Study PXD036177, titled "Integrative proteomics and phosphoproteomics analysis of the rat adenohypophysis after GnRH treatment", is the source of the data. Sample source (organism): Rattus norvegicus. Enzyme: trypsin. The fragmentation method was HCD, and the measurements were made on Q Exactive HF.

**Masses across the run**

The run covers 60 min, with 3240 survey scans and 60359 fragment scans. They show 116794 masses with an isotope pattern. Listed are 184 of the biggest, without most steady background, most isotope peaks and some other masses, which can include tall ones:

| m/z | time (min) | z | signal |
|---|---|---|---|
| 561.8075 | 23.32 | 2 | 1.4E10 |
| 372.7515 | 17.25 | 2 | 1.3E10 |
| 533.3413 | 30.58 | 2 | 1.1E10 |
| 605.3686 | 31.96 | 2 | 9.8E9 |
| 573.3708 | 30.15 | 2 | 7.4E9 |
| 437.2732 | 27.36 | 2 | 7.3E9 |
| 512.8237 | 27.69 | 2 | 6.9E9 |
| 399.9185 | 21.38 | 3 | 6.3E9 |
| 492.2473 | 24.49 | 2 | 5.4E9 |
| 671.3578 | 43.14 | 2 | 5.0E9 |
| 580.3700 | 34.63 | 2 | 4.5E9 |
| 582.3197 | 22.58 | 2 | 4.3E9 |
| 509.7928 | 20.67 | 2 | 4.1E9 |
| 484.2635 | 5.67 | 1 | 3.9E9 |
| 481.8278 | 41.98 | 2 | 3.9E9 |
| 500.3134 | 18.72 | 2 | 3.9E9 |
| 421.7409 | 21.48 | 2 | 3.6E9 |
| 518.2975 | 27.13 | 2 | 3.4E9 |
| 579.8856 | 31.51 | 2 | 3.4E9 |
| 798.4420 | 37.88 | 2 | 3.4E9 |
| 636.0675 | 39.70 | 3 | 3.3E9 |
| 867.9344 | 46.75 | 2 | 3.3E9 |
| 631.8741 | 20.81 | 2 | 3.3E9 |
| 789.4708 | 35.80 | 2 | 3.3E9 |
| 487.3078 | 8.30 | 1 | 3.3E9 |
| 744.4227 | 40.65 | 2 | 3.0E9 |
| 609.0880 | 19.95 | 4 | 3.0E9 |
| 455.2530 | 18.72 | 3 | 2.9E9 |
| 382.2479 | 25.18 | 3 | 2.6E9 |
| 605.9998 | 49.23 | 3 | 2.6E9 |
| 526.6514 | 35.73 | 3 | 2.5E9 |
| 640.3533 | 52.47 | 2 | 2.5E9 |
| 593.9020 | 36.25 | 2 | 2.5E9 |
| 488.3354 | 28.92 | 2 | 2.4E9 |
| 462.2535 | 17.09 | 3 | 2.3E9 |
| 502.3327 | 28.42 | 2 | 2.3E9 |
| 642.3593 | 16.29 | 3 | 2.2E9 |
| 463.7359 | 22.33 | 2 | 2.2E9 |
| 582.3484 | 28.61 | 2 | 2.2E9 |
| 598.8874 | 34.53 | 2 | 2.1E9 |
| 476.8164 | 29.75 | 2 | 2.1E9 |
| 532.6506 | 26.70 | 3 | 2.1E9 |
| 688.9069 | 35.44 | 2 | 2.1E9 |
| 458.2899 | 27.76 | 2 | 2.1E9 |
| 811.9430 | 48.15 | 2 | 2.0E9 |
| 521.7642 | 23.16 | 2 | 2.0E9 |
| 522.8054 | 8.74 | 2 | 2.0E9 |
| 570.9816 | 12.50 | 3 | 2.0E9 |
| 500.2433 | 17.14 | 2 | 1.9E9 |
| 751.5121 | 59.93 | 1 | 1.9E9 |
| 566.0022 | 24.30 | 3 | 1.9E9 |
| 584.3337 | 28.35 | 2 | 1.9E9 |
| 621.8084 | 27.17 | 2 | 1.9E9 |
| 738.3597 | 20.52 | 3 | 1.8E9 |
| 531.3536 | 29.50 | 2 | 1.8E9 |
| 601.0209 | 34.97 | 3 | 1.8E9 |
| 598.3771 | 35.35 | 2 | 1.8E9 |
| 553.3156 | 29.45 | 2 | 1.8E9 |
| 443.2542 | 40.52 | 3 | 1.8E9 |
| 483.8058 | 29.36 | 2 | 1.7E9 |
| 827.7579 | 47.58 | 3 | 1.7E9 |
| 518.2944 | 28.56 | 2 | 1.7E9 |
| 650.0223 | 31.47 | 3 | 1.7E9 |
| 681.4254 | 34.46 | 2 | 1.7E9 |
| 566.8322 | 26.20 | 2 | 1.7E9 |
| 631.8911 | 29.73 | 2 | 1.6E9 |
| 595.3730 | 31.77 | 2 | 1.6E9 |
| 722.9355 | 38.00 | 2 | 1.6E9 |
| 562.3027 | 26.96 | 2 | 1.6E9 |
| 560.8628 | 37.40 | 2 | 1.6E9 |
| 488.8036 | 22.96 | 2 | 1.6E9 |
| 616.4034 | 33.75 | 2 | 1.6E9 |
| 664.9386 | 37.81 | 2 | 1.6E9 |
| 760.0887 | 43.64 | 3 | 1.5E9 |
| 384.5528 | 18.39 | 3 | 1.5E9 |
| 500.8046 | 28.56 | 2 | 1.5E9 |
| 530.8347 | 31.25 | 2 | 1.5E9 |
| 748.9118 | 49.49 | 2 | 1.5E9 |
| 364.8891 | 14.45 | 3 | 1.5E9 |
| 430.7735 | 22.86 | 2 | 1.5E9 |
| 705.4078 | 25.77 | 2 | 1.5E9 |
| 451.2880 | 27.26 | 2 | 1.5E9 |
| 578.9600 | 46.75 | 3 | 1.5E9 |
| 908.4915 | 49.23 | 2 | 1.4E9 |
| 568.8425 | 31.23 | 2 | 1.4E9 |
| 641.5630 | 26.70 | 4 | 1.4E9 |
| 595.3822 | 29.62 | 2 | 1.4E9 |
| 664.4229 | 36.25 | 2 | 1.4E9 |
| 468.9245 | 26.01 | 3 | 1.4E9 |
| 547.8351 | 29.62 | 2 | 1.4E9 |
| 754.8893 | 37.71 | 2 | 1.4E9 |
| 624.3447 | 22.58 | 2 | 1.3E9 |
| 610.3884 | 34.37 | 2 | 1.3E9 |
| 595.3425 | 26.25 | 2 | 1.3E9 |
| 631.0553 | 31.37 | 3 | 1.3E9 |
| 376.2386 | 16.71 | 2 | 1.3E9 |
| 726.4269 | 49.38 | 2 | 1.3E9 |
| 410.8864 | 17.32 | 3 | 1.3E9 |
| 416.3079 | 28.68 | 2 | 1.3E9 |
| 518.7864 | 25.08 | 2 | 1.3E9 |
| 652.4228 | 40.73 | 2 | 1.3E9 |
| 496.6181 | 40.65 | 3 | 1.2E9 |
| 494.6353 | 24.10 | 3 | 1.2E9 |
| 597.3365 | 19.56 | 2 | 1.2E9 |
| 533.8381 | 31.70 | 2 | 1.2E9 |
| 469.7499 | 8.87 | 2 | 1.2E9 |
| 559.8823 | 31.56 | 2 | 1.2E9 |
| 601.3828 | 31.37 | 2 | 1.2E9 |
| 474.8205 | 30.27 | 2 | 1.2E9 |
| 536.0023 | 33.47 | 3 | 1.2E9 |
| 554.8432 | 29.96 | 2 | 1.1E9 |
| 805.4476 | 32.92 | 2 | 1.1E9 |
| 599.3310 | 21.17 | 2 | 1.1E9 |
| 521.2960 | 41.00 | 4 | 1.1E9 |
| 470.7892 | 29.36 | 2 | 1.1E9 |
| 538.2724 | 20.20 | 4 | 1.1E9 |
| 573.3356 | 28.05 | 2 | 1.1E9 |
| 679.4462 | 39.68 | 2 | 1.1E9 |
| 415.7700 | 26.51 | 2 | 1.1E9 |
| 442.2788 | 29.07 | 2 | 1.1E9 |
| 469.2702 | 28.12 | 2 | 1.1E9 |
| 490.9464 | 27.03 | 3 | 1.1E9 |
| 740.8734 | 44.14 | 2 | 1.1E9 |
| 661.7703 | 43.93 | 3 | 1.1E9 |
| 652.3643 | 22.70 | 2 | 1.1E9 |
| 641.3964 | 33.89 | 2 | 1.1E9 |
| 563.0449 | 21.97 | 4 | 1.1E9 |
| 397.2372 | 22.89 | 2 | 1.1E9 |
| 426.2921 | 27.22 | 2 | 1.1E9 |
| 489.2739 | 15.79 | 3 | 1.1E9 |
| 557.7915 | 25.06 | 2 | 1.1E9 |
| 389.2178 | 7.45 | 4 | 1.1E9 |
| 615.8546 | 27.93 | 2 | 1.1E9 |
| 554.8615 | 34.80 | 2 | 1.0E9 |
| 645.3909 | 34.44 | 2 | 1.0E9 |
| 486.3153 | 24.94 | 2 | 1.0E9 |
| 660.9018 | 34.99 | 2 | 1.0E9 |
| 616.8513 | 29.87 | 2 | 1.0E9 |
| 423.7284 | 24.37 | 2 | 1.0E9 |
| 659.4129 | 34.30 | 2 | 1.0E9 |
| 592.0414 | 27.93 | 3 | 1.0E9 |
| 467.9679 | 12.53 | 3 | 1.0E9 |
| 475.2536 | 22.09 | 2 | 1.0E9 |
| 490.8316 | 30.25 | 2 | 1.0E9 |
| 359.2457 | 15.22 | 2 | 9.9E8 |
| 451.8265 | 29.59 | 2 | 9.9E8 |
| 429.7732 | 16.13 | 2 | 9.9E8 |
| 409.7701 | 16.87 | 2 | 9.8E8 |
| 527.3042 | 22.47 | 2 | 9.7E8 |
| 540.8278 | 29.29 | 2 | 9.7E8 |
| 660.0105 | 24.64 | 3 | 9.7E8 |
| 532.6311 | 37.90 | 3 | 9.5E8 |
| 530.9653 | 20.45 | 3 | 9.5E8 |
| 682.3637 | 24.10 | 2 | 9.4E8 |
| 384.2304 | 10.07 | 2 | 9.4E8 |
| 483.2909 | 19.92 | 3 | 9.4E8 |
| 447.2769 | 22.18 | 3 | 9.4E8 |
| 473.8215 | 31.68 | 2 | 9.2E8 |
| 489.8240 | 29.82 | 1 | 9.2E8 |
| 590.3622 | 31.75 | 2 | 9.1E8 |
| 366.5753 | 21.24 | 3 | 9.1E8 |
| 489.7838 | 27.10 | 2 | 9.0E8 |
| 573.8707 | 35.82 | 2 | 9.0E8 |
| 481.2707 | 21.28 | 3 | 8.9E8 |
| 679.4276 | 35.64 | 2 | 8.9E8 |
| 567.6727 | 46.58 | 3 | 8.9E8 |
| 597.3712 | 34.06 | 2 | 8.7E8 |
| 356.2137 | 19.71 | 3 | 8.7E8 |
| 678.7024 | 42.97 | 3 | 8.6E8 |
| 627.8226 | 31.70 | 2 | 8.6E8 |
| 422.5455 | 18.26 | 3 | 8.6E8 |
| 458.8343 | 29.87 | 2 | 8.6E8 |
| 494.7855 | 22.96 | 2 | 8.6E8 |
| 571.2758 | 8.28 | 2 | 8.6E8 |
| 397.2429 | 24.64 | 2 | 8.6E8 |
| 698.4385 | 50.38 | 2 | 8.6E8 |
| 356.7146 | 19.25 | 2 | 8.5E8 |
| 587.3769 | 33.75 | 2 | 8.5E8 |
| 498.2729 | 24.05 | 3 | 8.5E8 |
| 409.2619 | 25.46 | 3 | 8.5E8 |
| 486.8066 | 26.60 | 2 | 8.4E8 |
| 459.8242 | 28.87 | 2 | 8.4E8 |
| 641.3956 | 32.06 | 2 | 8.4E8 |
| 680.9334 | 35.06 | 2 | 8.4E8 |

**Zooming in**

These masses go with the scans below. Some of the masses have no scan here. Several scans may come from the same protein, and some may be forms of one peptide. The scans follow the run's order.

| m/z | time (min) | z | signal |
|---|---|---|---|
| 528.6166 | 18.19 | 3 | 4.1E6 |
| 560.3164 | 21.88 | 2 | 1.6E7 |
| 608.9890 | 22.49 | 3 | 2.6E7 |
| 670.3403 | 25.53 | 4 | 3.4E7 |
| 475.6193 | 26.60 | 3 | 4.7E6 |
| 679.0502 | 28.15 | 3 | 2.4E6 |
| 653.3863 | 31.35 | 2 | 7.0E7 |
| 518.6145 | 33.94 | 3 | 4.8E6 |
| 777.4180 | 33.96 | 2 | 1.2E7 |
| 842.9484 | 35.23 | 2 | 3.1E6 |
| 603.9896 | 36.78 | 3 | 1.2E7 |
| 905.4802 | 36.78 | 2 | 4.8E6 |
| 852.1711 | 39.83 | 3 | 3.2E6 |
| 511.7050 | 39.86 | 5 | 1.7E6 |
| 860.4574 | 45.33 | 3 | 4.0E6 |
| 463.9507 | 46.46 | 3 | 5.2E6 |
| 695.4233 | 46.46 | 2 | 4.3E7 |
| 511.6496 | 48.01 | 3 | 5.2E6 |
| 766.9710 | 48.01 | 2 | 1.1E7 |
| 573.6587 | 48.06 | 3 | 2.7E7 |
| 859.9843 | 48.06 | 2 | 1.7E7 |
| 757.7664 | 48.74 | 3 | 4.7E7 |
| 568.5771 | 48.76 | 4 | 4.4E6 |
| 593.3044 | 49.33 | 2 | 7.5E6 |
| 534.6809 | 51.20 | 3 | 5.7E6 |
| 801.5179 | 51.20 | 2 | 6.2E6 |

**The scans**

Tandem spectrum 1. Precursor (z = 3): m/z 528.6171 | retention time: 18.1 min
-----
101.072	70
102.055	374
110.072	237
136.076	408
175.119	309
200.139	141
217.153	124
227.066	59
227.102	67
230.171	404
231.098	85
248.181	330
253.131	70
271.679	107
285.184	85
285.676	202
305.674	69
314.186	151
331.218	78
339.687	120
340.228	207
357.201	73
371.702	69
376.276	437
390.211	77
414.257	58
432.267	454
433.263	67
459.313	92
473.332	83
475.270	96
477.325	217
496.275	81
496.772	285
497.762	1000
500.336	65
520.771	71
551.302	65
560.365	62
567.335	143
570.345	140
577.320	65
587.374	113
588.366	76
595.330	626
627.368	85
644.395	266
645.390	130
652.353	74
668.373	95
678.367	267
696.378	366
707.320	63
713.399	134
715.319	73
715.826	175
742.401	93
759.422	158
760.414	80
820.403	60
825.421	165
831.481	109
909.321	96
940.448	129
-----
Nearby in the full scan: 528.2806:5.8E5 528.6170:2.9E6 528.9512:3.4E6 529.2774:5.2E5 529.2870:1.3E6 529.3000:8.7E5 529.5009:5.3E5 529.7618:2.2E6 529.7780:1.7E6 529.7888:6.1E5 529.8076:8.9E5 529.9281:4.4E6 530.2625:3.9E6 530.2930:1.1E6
Peaks accounted for: 101.072 (imm. Q) | 102.055 (imm. E) | 136.076 (imm. Y) | 230.171 (intact tag) | 231.098 (int(TE)) | 285.184 (y3-H2O++) | 285.676 (y3-NH3++) | 314.186 (y4-NH3++) | 331.218 (b1) | 371.702 (y5-NH3++) | 376.276 (y1) | 414.257 (b2-H2O) | 432.267 (b2) | 459.313 (y2) | 567.335 (a3) | 570.345 (y3-NH3) | 577.320 (b3-H2O) | 587.374 (y3) | 595.330 (b3) | 627.368 (y4-NH3) | 644.395 (y4) | 678.367 (b4-H2O) | 696.378 (b4) | 742.401 (y5-NH3) | 759.422 (y5) | 825.421 (b5) | 940.448 (b6)
Shortlist:
1) [+229.1629]-TTYTEDGQT[-18.0106]K[+229.1629] - moderate, 70%
2) none of these - very low, 30%

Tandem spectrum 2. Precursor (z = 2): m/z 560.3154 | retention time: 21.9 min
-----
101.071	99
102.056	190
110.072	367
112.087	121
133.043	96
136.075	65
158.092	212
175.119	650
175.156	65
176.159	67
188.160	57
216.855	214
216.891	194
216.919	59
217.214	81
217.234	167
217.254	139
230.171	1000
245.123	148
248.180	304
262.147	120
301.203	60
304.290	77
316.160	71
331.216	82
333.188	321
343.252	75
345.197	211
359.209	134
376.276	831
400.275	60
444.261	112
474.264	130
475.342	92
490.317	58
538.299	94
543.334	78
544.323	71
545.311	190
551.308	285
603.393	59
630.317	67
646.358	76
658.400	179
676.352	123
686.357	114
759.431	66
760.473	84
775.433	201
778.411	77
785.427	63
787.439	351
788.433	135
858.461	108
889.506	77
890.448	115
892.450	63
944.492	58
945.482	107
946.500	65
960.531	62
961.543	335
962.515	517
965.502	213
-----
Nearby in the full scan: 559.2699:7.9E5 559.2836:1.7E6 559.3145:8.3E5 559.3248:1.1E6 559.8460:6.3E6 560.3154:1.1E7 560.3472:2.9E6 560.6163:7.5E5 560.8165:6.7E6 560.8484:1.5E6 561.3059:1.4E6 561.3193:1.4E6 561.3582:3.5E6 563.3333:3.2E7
Peaks accounted for: 102.056 (imm. E) | 112.087 (imm. R-NH3) | 158.092 (y1-NH3) | 175.119 (y1) | 230.171 (intact tag) | 245.123 (y2-NH3) | 262.147 (y2) | 316.160 (y3-NH3) | 333.188 (y3) | 345.197 (b1) | 444.261 (b2) | 545.311 (b3) | 551.308 (prec-H2O++) | 658.400 (b4) | 676.352 (y6) | 775.433 (y7) | 787.439 (b5) | 858.461 (b6)
Shortlist:
1) [+229.1629]-DVTLEASR - very high, 99%

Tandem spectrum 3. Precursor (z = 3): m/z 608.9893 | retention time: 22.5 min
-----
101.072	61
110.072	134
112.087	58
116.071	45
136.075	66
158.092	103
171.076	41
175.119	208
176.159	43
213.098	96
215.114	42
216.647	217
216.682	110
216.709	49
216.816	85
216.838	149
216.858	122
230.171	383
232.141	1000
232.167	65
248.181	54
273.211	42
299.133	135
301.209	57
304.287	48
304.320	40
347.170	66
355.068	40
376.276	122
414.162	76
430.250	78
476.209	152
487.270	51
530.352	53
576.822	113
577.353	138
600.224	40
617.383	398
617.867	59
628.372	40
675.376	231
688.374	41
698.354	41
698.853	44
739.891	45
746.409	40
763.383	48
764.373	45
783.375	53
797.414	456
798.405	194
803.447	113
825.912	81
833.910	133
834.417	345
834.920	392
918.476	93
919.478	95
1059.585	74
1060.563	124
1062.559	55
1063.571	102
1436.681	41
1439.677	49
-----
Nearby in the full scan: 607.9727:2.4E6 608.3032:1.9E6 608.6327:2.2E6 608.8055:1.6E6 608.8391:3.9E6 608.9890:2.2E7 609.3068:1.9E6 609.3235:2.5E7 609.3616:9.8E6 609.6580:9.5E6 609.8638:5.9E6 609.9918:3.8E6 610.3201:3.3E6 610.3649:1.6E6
Peaks accounted for: 112.087 (imm. R-NH3) | 136.075 (imm. Y) | 158.092 (y1-NH3) | 175.119 (y1) | 215.114 (y2-NH3) | 230.171 (intact tag) | 232.141 (y2) | 273.211 (a1) | 301.209 (b1) | 347.170 (y3) | 430.250 (b2) | 476.209 (y4) | 487.270 (b3) | 617.867 (b7++) | 675.376 (b8++) | 698.354 (y10++) | 698.853 (y10++ iso1) | 739.891 (b9++) | 764.373 (b5) | 797.414 (b10++) | 825.912 (b11++)
Shortlist:
1) [+229.1629]-AEGYNLK[+229.1629]DEDGR - very high, 99%

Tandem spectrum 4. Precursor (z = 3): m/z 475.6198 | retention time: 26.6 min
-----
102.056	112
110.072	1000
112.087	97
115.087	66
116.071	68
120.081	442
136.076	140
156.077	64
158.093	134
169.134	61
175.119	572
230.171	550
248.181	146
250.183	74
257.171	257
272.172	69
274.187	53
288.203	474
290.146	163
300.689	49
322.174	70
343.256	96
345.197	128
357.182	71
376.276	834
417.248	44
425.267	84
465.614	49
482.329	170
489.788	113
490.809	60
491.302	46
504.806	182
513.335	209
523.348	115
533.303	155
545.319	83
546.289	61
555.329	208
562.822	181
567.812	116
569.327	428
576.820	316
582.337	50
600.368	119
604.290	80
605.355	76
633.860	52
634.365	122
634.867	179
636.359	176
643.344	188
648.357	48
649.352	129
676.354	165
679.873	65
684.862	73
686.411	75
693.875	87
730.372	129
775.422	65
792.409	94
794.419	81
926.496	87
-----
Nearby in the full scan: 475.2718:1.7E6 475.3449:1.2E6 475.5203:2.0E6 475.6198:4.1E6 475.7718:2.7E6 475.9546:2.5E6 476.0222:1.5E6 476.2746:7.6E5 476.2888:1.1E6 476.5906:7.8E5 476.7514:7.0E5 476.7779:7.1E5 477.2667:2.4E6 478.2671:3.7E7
Peaks accounted for: 102.056 (imm. E) | 112.087 (imm. R-NH3) | 158.093 (y1-NH3) | 175.119 (y1) | 230.171 (intact tag) | 250.183 (b2++) | 288.203 (y2) | 322.174 (y5++) | 343.256 (b1) | 417.248 (y3) | 482.329 (b2-NH3) | 504.806 (b7++) | 546.289 (y4) | 569.327 (b8++) | 643.344 (y5) | 730.372 (y6) | 926.496 (y8)
Shortlist:
1) [+229.1629]-LRPVSPEEIR - very high, 99%

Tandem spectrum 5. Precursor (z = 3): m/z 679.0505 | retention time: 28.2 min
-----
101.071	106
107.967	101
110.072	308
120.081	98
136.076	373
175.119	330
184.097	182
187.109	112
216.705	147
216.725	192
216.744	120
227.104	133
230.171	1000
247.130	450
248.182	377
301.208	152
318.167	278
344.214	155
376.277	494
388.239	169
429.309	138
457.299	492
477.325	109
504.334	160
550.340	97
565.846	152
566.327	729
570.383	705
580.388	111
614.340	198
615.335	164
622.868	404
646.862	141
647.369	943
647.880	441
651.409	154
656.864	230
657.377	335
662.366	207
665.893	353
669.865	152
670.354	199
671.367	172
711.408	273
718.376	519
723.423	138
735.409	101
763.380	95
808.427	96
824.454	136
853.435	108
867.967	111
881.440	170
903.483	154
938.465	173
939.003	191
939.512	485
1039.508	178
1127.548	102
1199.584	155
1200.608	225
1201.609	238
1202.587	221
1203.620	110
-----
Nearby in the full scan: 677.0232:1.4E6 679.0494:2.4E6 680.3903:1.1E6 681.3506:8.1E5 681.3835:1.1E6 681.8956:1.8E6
Peaks accounted for: 120.081 (imm. F) | 230.171 (intact tag) | 301.208 (b1) | 376.277 (y1) | 388.239 (b2) | 457.299 (a3) | 614.340 (b4) | 656.864 (b8++) | 711.408 (y8++) | 723.423 (y4) | 824.454 (y10++) | 867.967 (y11++)
Shortlist:
1) [+229.1629]-ASPEPEK[+229.1629]DFAEK[+229.1629] - high, 90%

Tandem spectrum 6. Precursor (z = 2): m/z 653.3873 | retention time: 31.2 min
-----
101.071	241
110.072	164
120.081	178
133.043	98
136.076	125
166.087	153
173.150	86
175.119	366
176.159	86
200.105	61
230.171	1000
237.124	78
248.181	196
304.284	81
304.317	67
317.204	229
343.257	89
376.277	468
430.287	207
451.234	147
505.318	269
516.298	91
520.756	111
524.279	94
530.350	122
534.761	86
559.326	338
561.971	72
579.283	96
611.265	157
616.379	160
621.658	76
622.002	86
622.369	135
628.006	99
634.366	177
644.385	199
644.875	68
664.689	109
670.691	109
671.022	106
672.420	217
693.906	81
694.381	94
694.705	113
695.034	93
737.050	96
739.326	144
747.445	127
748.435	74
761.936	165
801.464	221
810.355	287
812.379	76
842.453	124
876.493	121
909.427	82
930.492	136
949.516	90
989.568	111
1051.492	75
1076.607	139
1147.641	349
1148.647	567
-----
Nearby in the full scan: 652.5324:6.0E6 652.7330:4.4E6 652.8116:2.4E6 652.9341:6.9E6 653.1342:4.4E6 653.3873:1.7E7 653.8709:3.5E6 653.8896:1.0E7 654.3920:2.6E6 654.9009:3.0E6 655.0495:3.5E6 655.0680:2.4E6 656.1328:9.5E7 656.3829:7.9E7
Peaks accounted for: 230.171 (intact tag) | 317.204 (b1) | 376.277 (y1) | 430.287 (b2) | 505.318 (y2) | 559.326 (b3) | 634.366 (y3) | 644.385 (prec-H2O++) | 644.875 (prec-NH3++) | 672.420 (b4) | 747.445 (y4) | 801.464 (b5) | 876.493 (y5) | 930.492 (b6) | 989.568 (y6)
Shortlist:
1) [+229.1629]-SLEIEEK[+229.1629] - very high, 99%

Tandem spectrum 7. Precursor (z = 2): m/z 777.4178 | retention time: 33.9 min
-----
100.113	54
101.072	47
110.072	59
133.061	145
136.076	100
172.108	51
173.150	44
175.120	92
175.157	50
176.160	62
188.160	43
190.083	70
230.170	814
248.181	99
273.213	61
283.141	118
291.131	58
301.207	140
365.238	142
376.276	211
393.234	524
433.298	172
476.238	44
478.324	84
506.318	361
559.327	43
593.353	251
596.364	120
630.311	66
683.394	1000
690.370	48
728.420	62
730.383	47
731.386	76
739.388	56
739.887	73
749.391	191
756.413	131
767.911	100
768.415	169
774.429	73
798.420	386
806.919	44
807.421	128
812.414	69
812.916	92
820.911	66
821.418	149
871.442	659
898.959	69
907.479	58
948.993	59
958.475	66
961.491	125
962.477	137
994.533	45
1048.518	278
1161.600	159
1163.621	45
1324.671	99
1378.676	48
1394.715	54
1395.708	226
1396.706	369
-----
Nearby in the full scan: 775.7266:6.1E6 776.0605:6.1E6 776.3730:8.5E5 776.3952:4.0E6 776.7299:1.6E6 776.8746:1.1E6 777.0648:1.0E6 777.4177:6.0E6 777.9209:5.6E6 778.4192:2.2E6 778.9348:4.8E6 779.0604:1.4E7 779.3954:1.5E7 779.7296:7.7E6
Peaks accounted for: 136.076 (imm. Y) | 230.170 (intact tag) | 365.238 (a1) | 376.276 (y1) | 393.234 (b1) | 433.298 (y2) | 478.324 (a2) | 506.318 (b2) | 593.353 (b3) | 596.364 (y3) | 683.394 (y4) | 728.420 (a4) | 756.413 (b4) | 768.415 (prec-H2O++) | 798.420 (y5) | 871.442 (b5) | 958.475 (b6) | 961.491 (y6) | 1048.518 (y7) | 1161.600 (y8)
Shortlist:
1) [+229.1629]-YISYN[+0.9840]SYGK[+229.1629] - very high, 99%

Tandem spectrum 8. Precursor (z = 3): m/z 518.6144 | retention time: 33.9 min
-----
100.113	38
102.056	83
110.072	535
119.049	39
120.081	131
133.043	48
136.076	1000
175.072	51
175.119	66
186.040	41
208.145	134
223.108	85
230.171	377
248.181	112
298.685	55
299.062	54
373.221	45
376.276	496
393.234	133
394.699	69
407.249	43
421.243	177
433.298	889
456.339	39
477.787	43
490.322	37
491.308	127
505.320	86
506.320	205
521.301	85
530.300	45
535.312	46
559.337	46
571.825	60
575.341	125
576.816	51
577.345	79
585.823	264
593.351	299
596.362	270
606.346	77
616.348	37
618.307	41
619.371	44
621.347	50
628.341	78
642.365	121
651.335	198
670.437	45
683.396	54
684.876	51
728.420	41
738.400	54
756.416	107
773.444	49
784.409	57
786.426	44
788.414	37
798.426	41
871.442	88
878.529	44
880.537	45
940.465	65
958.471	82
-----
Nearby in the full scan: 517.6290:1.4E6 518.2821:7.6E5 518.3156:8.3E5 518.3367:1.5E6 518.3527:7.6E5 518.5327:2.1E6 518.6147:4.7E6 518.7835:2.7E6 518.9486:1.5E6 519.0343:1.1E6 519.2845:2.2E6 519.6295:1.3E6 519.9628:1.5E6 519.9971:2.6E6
The same neutral mass as scan 7, in a different charge state and at about the same time. The peaks in common include that scan's b4, b5, b6, y1, y2, y3, y4 and y5.
Peaks accounted for: 136.076 (imm. Y) | 230.171 (intact tag) | 298.685 (y3++) | 376.276 (y1) | 393.234 (b1) | 433.298 (y2) | 506.320 (b2) | 575.341 (b3-H2O) | 593.351 (b3) | 596.362 (y3) | 683.396 (y4) | 728.420 (a4) | 738.400 (b4-H2O) | 756.416 (b4) | 798.426 (y5) | 871.442 (b5) | 940.465 (b6-H2O) | 958.471 (b6)
Shortlist:
1) [+229.1629]-YISYN[+0.9840]SYGK[+229.1629] - very high, 99%

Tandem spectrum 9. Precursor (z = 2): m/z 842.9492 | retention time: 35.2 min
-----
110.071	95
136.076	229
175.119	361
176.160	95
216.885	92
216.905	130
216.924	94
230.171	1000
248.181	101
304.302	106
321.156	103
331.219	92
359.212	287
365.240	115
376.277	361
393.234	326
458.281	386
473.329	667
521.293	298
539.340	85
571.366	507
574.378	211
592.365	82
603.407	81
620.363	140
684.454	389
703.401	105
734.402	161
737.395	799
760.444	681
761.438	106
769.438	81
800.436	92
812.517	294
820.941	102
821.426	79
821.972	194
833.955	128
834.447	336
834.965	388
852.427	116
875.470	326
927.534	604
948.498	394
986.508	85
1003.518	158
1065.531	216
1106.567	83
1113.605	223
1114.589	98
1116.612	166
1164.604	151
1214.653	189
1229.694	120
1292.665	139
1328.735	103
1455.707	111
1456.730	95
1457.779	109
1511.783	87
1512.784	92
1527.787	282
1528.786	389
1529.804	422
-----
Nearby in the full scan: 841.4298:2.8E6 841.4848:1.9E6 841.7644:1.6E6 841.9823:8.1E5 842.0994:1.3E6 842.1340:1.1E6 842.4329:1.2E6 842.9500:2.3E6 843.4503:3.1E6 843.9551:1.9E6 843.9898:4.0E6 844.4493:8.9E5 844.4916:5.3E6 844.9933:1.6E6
Peaks accounted for: 136.076 (imm. Y) | 175.119 (y1) | 230.171 (intact tag) | 321.156 (y2-NH3) | 365.240 (a1) | 393.234 (b1) | 521.293 (b2) | 592.365 (a3) | 620.363 (b3) | 734.402 (b4) | 737.395 (y7) | 833.955 (prec-H2O++) | 834.447 (prec-NH3++) | 852.427 (y8) | 948.498 (b6) | 1065.531 (y10) | 1106.567 (b8) | 1164.604 (y11) | 1292.665 (y12)
Shortlist:
1) [+229.1629]-YQVNVDGTVAAYR - very high, 99%

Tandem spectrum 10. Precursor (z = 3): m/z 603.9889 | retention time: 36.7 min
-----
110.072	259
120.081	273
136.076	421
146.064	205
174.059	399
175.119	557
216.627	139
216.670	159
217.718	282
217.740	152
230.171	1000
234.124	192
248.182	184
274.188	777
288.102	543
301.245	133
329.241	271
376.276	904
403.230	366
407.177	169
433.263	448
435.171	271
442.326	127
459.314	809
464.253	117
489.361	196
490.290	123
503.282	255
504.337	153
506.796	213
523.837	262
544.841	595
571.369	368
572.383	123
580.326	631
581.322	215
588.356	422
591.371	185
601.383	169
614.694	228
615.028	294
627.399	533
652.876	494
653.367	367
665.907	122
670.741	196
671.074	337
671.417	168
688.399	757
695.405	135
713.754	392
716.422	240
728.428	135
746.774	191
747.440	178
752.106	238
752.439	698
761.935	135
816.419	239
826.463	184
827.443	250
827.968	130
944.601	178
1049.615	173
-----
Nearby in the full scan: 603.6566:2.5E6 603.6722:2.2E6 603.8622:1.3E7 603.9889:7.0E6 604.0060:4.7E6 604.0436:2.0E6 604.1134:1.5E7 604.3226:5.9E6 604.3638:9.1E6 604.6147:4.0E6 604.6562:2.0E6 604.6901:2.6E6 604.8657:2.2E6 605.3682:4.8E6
Peaks accounted for: 120.081 (imm. F) | 146.064 (a1) | 174.059 (b1) | 230.171 (intact tag) | 288.102 (b2) | 376.276 (y1) | 407.177 (a3) | 435.171 (b3) | 459.314 (y4++) | 523.837 (y5++) | 588.356 (y6++) | 652.876 (y7++) | 688.399 (y8++) | 761.935 (y9++)
Shortlist:
1) [+42.0106]-MNFAEEEPSK[+229.1629]K[+229.1629] - very high, 99%

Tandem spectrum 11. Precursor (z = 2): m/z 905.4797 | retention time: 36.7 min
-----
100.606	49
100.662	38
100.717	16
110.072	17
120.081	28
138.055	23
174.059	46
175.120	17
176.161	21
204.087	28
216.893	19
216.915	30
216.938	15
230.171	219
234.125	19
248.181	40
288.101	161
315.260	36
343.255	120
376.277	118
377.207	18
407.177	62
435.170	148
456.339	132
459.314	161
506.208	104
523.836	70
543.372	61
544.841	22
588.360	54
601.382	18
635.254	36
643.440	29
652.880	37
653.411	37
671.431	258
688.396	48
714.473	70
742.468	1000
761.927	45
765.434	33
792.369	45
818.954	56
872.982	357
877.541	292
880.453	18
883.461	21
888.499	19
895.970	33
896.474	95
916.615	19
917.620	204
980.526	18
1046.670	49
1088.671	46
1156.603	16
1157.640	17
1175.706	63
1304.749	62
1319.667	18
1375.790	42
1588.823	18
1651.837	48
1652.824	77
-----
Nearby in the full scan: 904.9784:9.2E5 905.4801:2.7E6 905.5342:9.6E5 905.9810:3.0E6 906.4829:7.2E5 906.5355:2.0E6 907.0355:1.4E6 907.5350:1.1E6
Same neutral mass as scan 10, in a different charge state and at about the same time. Recurring here: scan 10's b2, b3, y1, y5++, y6++, y7++, y8++ and y9++.
Peaks accounted for: 120.081 (imm. F) | 174.059 (b1) | 230.171 (intact tag) | 288.101 (b2) | 376.277 (y1) | 407.177 (a3) | 435.170 (b3) | 506.208 (b4) | 523.836 (y5++) | 588.360 (y6++) | 635.254 (b5) | 652.880 (y7++) | 688.396 (y8++) | 761.927 (y9++) | 818.954 (y10++) | 896.474 (prec-H2O++) | 917.620 (y4) | 1046.670 (y5) | 1175.706 (y6) | 1304.749 (y7) | 1375.790 (y8)
Shortlist:
1) [+42.0106]-MNFAEEEPSK[+229.1629]K[+229.1629] - very high, 99%

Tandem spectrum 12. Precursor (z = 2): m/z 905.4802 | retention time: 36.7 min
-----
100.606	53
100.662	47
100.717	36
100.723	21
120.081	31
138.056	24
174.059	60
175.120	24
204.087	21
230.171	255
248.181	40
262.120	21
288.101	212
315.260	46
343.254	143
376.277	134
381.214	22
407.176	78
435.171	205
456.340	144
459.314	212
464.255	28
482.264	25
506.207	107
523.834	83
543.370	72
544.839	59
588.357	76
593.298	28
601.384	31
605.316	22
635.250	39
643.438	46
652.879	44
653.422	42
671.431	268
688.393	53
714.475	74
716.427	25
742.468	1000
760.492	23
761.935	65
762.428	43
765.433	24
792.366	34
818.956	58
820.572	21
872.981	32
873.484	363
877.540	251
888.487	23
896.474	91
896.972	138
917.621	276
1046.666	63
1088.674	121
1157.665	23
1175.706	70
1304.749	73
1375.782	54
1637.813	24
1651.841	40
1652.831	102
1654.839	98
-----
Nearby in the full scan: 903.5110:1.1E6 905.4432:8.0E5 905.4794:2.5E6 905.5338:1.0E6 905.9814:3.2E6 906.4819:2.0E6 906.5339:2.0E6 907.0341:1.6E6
Same neutral mass as scan 10, in a different charge state and at about the same time. Shared peaks include scan 10's b2, b3, y1, y5++, y6++, y7++, y8++ and y9++.
Peaks accounted for: 120.081 (imm. F) | 174.059 (b1) | 230.171 (intact tag) | 288.101 (b2) | 376.277 (y1) | 407.176 (a3) | 435.171 (b3) | 506.207 (b4) | 523.834 (y5++) | 588.357 (y6++) | 635.250 (b5) | 652.879 (y7++) | 688.393 (y8++) | 761.935 (y9++) | 818.956 (y10++) | 820.572 (y3) | 896.474 (prec-H2O++) | 896.972 (prec-NH3++) | 917.621 (y4) | 1046.666 (y5) | 1175.706 (y6) | 1304.749 (y7) | 1375.782 (y8)
Shortlist:
1) [+42.0106]-MNFAEEEPSK[+229.1629]K[+229.1629] - very high, 99%

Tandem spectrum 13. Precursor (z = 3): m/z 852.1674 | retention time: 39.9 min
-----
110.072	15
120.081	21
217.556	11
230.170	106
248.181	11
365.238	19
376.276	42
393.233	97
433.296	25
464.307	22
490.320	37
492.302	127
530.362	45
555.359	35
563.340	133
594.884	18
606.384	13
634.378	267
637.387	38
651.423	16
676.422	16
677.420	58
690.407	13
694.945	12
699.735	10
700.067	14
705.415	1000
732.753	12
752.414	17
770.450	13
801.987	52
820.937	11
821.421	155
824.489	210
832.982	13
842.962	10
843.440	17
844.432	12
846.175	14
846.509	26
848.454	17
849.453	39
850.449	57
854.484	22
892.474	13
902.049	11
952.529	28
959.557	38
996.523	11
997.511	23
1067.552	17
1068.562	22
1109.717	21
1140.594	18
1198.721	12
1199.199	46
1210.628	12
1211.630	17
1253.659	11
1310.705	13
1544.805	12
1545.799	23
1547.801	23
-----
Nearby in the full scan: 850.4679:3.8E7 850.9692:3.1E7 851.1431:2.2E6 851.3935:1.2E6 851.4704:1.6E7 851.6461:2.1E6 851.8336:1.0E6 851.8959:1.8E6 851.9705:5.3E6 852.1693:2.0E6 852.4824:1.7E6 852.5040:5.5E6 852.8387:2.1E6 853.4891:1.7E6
Peaks accounted for: 120.081 (imm. F) | 230.170 (intact tag) | 376.276 (y1) | 490.320 (y2) | 530.362 (b3++) | 594.884 (b4++) | 637.387 (y3) | 651.423 (b5++) | 694.945 (b6++) | 752.414 (y4) | 801.987 (b8++) | 846.175 (prec-H2O+++) | 846.509 (prec-H2O+++ iso1) | 902.049 (b10++) | 952.529 (y6) | 959.557 (b11++) | 1067.552 (y7) | 1068.562 (y7 iso1) | 1253.659 (y9)
Shortlist:
1) [+229.1629]-K[+229.1629]K[+229.1629]DEISVDSLDFNK[+229.1629] - high, 90%

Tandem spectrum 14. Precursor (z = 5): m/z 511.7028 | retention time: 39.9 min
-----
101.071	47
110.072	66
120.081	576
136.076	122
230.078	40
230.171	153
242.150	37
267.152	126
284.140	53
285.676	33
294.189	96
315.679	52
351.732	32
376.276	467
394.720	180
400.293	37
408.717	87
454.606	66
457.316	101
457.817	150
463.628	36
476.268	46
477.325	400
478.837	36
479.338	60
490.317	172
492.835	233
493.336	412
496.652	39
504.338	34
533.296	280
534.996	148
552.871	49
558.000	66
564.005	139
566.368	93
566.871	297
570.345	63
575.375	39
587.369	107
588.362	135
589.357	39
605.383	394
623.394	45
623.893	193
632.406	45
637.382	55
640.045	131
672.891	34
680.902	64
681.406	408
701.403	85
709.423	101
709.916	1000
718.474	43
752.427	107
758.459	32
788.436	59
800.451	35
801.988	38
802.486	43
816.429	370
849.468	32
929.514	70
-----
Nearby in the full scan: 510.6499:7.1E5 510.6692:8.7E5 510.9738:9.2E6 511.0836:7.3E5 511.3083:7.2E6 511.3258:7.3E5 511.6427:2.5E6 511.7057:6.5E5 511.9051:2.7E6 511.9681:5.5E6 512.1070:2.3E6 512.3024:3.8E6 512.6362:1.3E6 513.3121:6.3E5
Same neutral mass as scan 13, at another charge and at about the same time. The peaks in common include that scan's b8++, y1, y2 and y3.
Peaks accounted for: 120.081 (imm. F) | 230.171 (intact tag) | 376.276 (y1) | 463.628 (b6+++) | 490.317 (y2) | 496.652 (b7+++) | 534.996 (b8+++) | 564.005 (b9+++) | 637.382 (y3) | 640.045 (b11+++) | 801.988 (b8++) | 802.486 (b8++ iso1)
Shortlist:
1) [+229.1629]-K[+229.1629]K[+229.1629]DEISVDSLDFNK[+229.1629] - very high, 98%

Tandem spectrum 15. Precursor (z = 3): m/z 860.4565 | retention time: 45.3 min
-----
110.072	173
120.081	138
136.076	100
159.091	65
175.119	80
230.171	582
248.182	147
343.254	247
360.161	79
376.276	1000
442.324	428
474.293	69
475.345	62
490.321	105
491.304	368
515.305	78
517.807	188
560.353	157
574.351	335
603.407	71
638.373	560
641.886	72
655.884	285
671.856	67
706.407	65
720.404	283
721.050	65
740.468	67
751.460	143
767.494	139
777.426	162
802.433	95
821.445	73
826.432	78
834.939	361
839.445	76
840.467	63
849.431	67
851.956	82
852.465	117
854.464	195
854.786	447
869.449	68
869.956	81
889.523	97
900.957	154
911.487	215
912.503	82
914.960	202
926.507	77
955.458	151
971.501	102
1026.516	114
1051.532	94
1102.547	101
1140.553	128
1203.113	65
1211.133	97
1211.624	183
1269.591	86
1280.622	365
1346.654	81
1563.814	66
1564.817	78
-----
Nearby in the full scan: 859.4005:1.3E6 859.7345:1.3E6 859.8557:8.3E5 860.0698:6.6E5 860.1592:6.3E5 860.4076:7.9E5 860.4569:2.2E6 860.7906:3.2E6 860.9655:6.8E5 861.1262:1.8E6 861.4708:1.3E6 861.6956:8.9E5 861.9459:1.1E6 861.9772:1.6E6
Peaks accounted for: 120.081 (imm. F) | 136.076 (imm. Y) | 230.171 (intact tag) | 376.276 (y1) | 474.293 (b4++) | 491.304 (y2) | 517.807 (b5++) | 574.351 (b6++) | 638.373 (y3) | 655.884 (b7++) | 720.404 (b8++) | 751.460 (y4) | 777.426 (b9++) | 826.432 (b10-NH3++) | 834.939 (b10++) | 854.786 (prec-NH3+++) | 911.487 (y5) | 914.960 (b11++) | 971.501 (b12++) | 1026.516 (y6) | 1102.547 (b14++) | 1140.553 (y7) | 1269.591 (y8)
Shortlist:
1) [+229.1629]-SK[+229.1629]LC[+57.0215]SLYENDC[+57.0215]IFDK[+229.1629] - very high, 99%

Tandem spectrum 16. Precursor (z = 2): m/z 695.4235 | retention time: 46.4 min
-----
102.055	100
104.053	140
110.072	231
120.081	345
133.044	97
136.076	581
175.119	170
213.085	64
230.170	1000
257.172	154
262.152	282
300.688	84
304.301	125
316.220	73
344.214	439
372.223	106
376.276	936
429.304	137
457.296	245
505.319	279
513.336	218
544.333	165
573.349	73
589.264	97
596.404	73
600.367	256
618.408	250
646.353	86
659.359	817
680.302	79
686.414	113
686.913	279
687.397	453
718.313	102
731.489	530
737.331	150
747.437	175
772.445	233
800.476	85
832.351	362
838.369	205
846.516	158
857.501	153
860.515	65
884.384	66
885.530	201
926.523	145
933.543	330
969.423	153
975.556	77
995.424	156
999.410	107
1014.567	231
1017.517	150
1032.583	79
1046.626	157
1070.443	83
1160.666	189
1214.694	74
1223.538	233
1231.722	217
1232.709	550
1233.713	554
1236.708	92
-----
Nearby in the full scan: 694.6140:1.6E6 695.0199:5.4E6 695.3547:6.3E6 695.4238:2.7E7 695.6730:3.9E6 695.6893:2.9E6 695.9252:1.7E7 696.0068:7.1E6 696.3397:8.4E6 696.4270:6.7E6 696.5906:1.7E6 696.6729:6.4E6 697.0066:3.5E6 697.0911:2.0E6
Peaks accounted for: 102.055 (imm. E) | 230.170 (intact tag) | 316.220 (a1) | 344.214 (b1) | 376.276 (y1) | 429.304 (a2) | 457.296 (b2) | 505.319 (y2) | 544.333 (b3) | 618.408 (y3) | 659.359 (b4) | 686.414 (prec-H2O++) | 686.913 (prec-NH3++) | 731.489 (y4) | 772.445 (b5) | 846.516 (y5) | 885.530 (b6) | 933.543 (y6) | 1014.567 (b7) | 1046.626 (y7)
Shortlist:
1) [+229.1629]-NLSDLLEK[+229.1629] - very high, 99%

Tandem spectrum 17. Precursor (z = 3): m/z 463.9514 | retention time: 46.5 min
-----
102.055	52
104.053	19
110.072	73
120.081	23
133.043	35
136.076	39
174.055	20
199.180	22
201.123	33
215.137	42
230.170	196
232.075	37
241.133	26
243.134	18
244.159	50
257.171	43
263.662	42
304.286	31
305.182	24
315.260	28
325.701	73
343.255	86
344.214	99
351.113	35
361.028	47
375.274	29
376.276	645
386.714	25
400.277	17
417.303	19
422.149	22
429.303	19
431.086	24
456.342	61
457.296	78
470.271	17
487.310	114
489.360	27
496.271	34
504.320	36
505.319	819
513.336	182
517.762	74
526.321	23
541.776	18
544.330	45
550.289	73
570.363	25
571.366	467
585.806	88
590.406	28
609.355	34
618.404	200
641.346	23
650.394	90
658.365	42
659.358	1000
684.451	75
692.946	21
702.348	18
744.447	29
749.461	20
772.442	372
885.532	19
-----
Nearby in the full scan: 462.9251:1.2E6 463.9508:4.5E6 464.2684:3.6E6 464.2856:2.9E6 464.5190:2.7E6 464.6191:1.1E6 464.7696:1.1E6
Same neutral mass as scan 16, in a different charge state and at about the same time. The peaks in common include scan 16's b2, b3, b4, b5, b6, y1, y2 and y3.
Peaks accounted for: 102.055 (imm. E) | 201.123 (int(LS)) | 215.137 (int(LE-CO)) | 230.170 (intact tag) | 243.134 (int(LE)) | 244.159 (y2-H2O++) | 344.214 (b1) | 376.276 (y1) | 429.303 (a2) | 457.296 (b2) | 487.310 (y2-H2O) | 505.319 (y2) | 526.321 (b3-H2O) | 544.330 (b3) | 618.404 (y3) | 641.346 (b4-H2O) | 659.358 (b4) | 744.447 (a5) | 772.442 (b5) | 885.532 (b6)
Shortlist:
1) [+229.1629]-NLSDLLEK[+229.1629] - very high, 99%

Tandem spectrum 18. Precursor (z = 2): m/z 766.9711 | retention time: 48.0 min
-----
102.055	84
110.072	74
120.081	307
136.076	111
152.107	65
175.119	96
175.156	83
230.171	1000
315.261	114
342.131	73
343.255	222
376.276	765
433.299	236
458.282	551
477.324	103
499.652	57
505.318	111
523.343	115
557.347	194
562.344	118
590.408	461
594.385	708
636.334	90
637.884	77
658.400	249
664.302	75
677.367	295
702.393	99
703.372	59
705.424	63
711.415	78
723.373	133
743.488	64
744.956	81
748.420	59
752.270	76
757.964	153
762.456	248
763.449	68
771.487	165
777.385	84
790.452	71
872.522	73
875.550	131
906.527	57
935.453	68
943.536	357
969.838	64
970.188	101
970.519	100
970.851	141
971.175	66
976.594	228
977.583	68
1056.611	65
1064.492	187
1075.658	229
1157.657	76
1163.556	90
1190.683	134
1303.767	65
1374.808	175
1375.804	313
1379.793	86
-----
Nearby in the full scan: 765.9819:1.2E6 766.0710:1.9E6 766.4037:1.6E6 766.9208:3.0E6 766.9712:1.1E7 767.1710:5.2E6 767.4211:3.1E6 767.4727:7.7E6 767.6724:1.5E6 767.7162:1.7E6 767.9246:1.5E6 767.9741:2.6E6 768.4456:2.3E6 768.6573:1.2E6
Peaks accounted for: 230.171 (intact tag) | 315.261 (a1) | 343.255 (b1) | 376.276 (y1) | 458.282 (b2) | 477.324 (y2) | 557.347 (b3) | 590.408 (y3) | 658.400 (b4) | 743.488 (a5) | 757.964 (prec-H2O++) | 762.456 (y5) | 771.487 (b5) | 875.550 (y6) | 943.536 (b7) | 976.594 (y7) | 1056.611 (b8) | 1075.658 (y8) | 1157.657 (b9) | 1190.683 (y9)
Shortlist:
1) [+229.1629]-LDVTLGDLTK[+229.1629] - very high, 99%

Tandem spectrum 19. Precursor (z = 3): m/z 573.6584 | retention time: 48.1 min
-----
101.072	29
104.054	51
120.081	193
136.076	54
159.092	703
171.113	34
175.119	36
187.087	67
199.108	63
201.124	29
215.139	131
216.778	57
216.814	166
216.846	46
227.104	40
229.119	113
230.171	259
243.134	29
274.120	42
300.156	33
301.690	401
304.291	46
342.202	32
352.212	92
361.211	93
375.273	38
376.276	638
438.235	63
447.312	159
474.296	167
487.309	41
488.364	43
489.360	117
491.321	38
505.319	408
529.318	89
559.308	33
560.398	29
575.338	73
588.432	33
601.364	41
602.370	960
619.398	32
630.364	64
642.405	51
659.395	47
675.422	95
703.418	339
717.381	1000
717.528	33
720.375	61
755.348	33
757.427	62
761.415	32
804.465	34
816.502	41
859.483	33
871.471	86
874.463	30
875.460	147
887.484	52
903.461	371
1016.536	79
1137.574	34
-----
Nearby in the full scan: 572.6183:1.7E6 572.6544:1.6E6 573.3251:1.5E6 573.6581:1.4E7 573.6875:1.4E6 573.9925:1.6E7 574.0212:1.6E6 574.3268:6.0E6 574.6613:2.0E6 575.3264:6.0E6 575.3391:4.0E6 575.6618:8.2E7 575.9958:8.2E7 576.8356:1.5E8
Peaks accounted for: 101.072 (imm. Q) | 104.054 (imm. M) | 159.092 (imm. W) | 171.113 (int(TP-CO)) | 199.108 (int(TP)) | 215.139 (int(IT)) | 227.104 (int(PE)) | 230.171 (intact tag) | 301.690 (y3++) | 352.212 (y4++) | 361.211 (b1) | 376.276 (y1) | 474.296 (b2) | 487.309 (y2-H2O) | 505.319 (y2) | 559.308 (y7++) | 602.370 (y3) | 703.418 (y4) | 717.381 (b4) | 816.502 (y5) | 875.460 (a5) | 903.461 (b5) | 1016.536 (b6)
Shortlist:
1) [+229.1629]-MLQDWITPEK[+229.1629] - very high, 99%

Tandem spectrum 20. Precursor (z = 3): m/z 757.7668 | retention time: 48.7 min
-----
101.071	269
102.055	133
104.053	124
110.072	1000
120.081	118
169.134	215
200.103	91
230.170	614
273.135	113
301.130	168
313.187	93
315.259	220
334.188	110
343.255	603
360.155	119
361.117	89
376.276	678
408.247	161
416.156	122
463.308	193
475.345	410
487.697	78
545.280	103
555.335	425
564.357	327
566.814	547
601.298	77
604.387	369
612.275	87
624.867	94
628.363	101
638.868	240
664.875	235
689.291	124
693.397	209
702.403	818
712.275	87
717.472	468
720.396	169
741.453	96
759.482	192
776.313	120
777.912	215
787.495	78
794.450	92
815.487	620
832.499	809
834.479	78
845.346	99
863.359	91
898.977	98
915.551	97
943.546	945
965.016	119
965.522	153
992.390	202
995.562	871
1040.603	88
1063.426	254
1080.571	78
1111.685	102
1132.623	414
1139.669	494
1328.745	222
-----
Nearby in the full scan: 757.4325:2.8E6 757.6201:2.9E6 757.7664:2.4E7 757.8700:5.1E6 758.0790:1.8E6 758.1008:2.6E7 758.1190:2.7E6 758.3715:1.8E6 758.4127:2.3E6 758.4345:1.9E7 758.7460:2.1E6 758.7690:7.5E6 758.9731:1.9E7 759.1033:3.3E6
Peaks accounted for: 101.071 (imm. Q) | 102.055 (imm. E) | 110.072 (imm. H) | 120.081 (imm. F) | 230.170 (intact tag) | 273.135 (int(HY-CO)) | 301.130 (int(HY)) | 315.259 (a1) | 334.188 (int(PVH)) | 343.255 (b1) | 360.155 (int(PDF)) | 376.276 (y1) | 416.156 (int(HYD)) | 475.345 (y2) | 555.335 (b3) | 566.814 (y7++) | 601.298 (int(PDFIQ)) | 604.387 (y3) | 612.275 (int(PVHYD)) | 638.868 (b9++) | 664.875 (y9++) | 702.403 (b4) | 717.472 (y4) | 720.396 (b10++) | 777.912 (b11++) | 787.495 (a5) | 815.487 (b5) | 832.499 (y5) | 898.977 (b13++) | 915.551 (a6) | 943.546 (b6) | 965.016 (y14++) | 965.522 (y14++ iso1) | 995.562 (y6) | 1040.603 (b7) | 1132.623 (y7) | 1139.669 (b8) | 1328.745 (y9)
Shortlist:
1) [+229.1629]-LPDFIQPVHYDLEVK[+229.1629] - very high, 99%
Probable co-eluting peptide: [+229.1629]-NDDDSSEAMNDILAQVATNTETSK[+229.1629]/4 at m/z 757.62, with 463.308 (y2) | 564.357 (y3) | 689.291 (b4) | 693.397 (y4) | 794.450 (y5) | 863.359 (b6) | 1080.571 (y8)

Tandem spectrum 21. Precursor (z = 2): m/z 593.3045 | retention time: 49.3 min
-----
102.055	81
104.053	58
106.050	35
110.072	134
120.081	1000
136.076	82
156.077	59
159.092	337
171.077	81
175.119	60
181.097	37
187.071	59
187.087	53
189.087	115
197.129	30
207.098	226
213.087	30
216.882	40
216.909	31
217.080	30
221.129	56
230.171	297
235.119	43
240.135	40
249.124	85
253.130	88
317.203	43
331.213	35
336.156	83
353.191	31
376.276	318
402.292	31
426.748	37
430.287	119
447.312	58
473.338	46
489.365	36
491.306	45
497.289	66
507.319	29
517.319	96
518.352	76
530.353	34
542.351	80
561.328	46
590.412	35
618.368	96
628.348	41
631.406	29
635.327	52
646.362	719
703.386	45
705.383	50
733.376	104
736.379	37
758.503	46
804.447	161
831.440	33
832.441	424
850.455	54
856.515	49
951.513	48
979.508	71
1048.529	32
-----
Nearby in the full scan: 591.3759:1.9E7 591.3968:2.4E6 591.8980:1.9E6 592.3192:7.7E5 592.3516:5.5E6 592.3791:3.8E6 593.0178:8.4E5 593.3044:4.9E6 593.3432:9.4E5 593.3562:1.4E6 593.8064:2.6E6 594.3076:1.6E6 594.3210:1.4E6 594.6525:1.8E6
Peaks accounted for: 102.055 (imm. E) | 106.050 (y1) | 120.081 (imm. F) | 159.092 (imm. W) | 189.087 (y2-H2O) | 207.098 (y2) | 217.080 (int(SE)) | 221.129 (int(FT-CO)) | 230.171 (intact tag) | 249.124 (int(FT)) | 317.203 (b1) | 336.156 (y3-H2O) | 402.292 (a2) | 430.287 (b2) | 517.319 (b3) | 618.368 (a4) | 628.348 (b4-H2O) | 646.362 (b4) | 804.447 (a5) | 832.441 (b5) | 951.513 (a6) | 979.508 (b6)
Shortlist:
1) [+229.1629]-SISEWFTS - very high, 99%

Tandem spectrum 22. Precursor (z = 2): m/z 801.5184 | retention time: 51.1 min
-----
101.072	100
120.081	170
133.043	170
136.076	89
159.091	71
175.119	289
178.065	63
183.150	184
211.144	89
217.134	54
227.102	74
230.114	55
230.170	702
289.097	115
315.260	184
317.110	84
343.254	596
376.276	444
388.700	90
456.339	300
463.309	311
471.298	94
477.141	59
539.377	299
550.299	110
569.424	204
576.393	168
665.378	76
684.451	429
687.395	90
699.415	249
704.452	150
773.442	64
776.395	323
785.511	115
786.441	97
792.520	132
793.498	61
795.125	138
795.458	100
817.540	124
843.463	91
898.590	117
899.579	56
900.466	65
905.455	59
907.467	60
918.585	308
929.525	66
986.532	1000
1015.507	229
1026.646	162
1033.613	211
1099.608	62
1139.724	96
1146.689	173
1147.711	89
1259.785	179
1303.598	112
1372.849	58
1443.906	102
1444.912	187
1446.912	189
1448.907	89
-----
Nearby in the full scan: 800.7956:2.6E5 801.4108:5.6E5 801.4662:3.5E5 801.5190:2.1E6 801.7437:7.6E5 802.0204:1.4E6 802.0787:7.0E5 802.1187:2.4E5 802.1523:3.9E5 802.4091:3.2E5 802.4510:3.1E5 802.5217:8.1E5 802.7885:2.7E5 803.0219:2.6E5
Peaks accounted for: 101.072 (imm. Q) | 230.170 (intact tag) | 315.260 (a1) | 343.254 (b1) | 376.276 (y1) | 456.339 (b2) | 463.309 (y2) | 569.424 (b3) | 576.393 (y3) | 684.451 (b4) | 704.452 (y4) | 792.520 (prec-H2O++) | 817.540 (y5) | 898.590 (b6) | 918.585 (y6) | 1026.646 (b7) | 1033.613 (y7) | 1139.724 (b8) | 1146.689 (y8) | 1259.785 (y9)
Shortlist:
1) [+229.1629]-LLLDTLQLSK[+229.1629] - very high, 99%

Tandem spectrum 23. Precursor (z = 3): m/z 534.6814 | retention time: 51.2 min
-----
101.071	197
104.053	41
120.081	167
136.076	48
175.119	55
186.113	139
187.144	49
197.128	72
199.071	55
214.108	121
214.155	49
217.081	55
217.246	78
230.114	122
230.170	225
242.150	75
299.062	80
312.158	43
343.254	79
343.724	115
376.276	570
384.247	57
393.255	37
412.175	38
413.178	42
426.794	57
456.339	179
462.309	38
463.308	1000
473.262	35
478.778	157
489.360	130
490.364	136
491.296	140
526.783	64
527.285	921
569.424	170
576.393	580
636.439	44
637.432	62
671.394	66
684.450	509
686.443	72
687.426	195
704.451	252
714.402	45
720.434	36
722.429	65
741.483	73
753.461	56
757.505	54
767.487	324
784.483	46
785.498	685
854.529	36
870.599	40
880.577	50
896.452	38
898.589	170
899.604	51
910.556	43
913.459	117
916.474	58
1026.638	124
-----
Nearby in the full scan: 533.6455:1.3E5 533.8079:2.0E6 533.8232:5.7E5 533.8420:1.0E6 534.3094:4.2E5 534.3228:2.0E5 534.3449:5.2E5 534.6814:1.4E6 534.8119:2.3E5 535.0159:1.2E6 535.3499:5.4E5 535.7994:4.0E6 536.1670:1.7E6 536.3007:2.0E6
Same neutral mass as scan 22, at another charge and at about the same time. Shared peaks include that scan's b3, b4, b6, b7, y1, y2, y3 and y4.
Peaks accounted for: 101.071 (imm. Q) | 199.071 (int(DT-H2O)) | 214.155 (int(LQ-CO)) | 217.081 (int(DT)) | 230.170 (intact tag) | 242.150 (int(LQ)) | 343.254 (b1) | 343.724 (y4-H2O++) | 376.276 (y1) | 456.339 (b2) | 463.308 (y2) | 569.424 (b3) | 576.393 (y3) | 684.450 (b4) | 686.443 (y4-H2O) | 687.426 (y4-NH3) | 704.451 (y4) | 757.505 (a5) | 767.487 (b5-H2O) | 785.498 (b5) | 880.577 (b6-H2O) | 898.589 (b6) | 1026.638 (b7)
Shortlist:
1) [+229.1629]-LLLDTLQLSK[+229.1629] - very high, 99%

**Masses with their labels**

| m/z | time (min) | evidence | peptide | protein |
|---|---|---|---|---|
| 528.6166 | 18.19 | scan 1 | [+229.1629]-TTYTEDGQT[-18.0106]K[+229.1629] (uncertain) | Enpep, if the peptide is right |
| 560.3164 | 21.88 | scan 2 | [+229.1629]-DVTLEASR | Ppp2r2d (or a close relative) |
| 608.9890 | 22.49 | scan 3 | [+229.1629]-AEGYNLK[+229.1629]DEDGR | Ppp2r2d |
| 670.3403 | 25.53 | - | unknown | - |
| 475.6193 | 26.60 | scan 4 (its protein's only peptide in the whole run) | [+229.1629]-LRPVSPEEIR | Spire1 (rests on one peptide) |
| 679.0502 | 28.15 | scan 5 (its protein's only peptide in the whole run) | [+229.1629]-ASPEPEK[+229.1629]DFAEK[+229.1629] | Zmynd8 (rests on one peptide) |
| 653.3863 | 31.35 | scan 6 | [+229.1629]-SLEIEEK[+229.1629] | Ppp2r2d (or a close relative) |
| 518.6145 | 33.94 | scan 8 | [+229.1629]-YISYN[+0.9840]SYGK[+229.1629] | Enpep |
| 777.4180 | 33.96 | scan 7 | [+229.1629]-YISYN[+0.9840]SYGK[+229.1629] | Enpep |
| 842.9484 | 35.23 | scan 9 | [+229.1629]-YQVNVDGTVAAYR | Poglut3 |
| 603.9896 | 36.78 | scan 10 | [+42.0106]-MNFAEEEPSK[+229.1629]K[+229.1629] | Enpep |
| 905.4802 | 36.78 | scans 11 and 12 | [+42.0106]-MNFAEEEPSK[+229.1629]K[+229.1629] | Enpep |
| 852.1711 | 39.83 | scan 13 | [+229.1629]-K[+229.1629]K[+229.1629]DEISVDSLDFNK[+229.1629] | Ppp2r2d (or a close relative) |
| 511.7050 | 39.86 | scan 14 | [+229.1629]-K[+229.1629]K[+229.1629]DEISVDSLDFNK[+229.1629] | Ppp2r2d (or a close relative) |
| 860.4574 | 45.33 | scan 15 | [+229.1629]-SK[+229.1629]LC[+57.0215]SLYENDC[+57.0215]IFDK[+229.1629] | Ppp2r2d (or a close relative) |
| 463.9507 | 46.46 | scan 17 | [+229.1629]-NLSDLLEK[+229.1629] | Poglut3 |
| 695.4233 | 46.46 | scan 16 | [+229.1629]-NLSDLLEK[+229.1629] | Poglut3 |
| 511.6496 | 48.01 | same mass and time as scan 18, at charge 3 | [+229.1629]-LDVTLGDLTK[+229.1629] | Inppl1 |
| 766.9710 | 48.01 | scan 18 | [+229.1629]-LDVTLGDLTK[+229.1629] | Inppl1 |
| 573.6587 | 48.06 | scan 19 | [+229.1629]-MLQDWITPEK[+229.1629] | Enpep |
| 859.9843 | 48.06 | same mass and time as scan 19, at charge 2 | [+229.1629]-MLQDWITPEK[+229.1629] | Enpep |
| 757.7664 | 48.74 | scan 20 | [+229.1629]-LPDFIQPVHYDLEVK[+229.1629] | Enpep |
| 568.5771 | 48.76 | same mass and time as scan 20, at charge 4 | [+229.1629]-LPDFIQPVHYDLEVK[+229.1629] | Enpep |
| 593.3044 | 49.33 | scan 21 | [+229.1629]-SISEWFTS | Enpep |
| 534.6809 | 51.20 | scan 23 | [+229.1629]-LLLDTLQLSK[+229.1629] | Inppl1 |
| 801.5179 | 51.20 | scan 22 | [+229.1629]-LLLDTLQLSK[+229.1629] | Inppl1 |

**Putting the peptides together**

- Scans 2, 3, 6, 13, 14 and 15: 5 peptides of Serine/threonine-protein phosphatase 2A 55 kDa regulatory subunit B delta isoform (Ppp2r2d, P56932). These scans cover residues 95-101, 137-148, 337-351, 382-389 and 410-423 of its 453 residues. 4 of the peptides could also come from a close relative.
- Scans 7, 8, 10, 11, 12, 19, 20 and 21: 5 peptides of Glutamyl aminopeptidase (Enpep, P50123). These scans cover residues 1-11, 85-99, 480-489, 847-855 and 936-943 of its 945 residues. Scan 1 may belong here too.
- Scans 9, 16 and 17: 2 peptides of Protein O-glucosyltransferase 3 (Poglut3, Q566E5). These scans cover residues 370-382 and 420-427 of its 508 residues.
- Scans 18, 22 and 23: 2 peptides of Phosphatidylinositol 3,4,5-trisphosphate 5-phosphatase 2 (Inppl1, Q9WVR3). These scans cover residues 317-326 and 1248-1257 of its 1257 residues.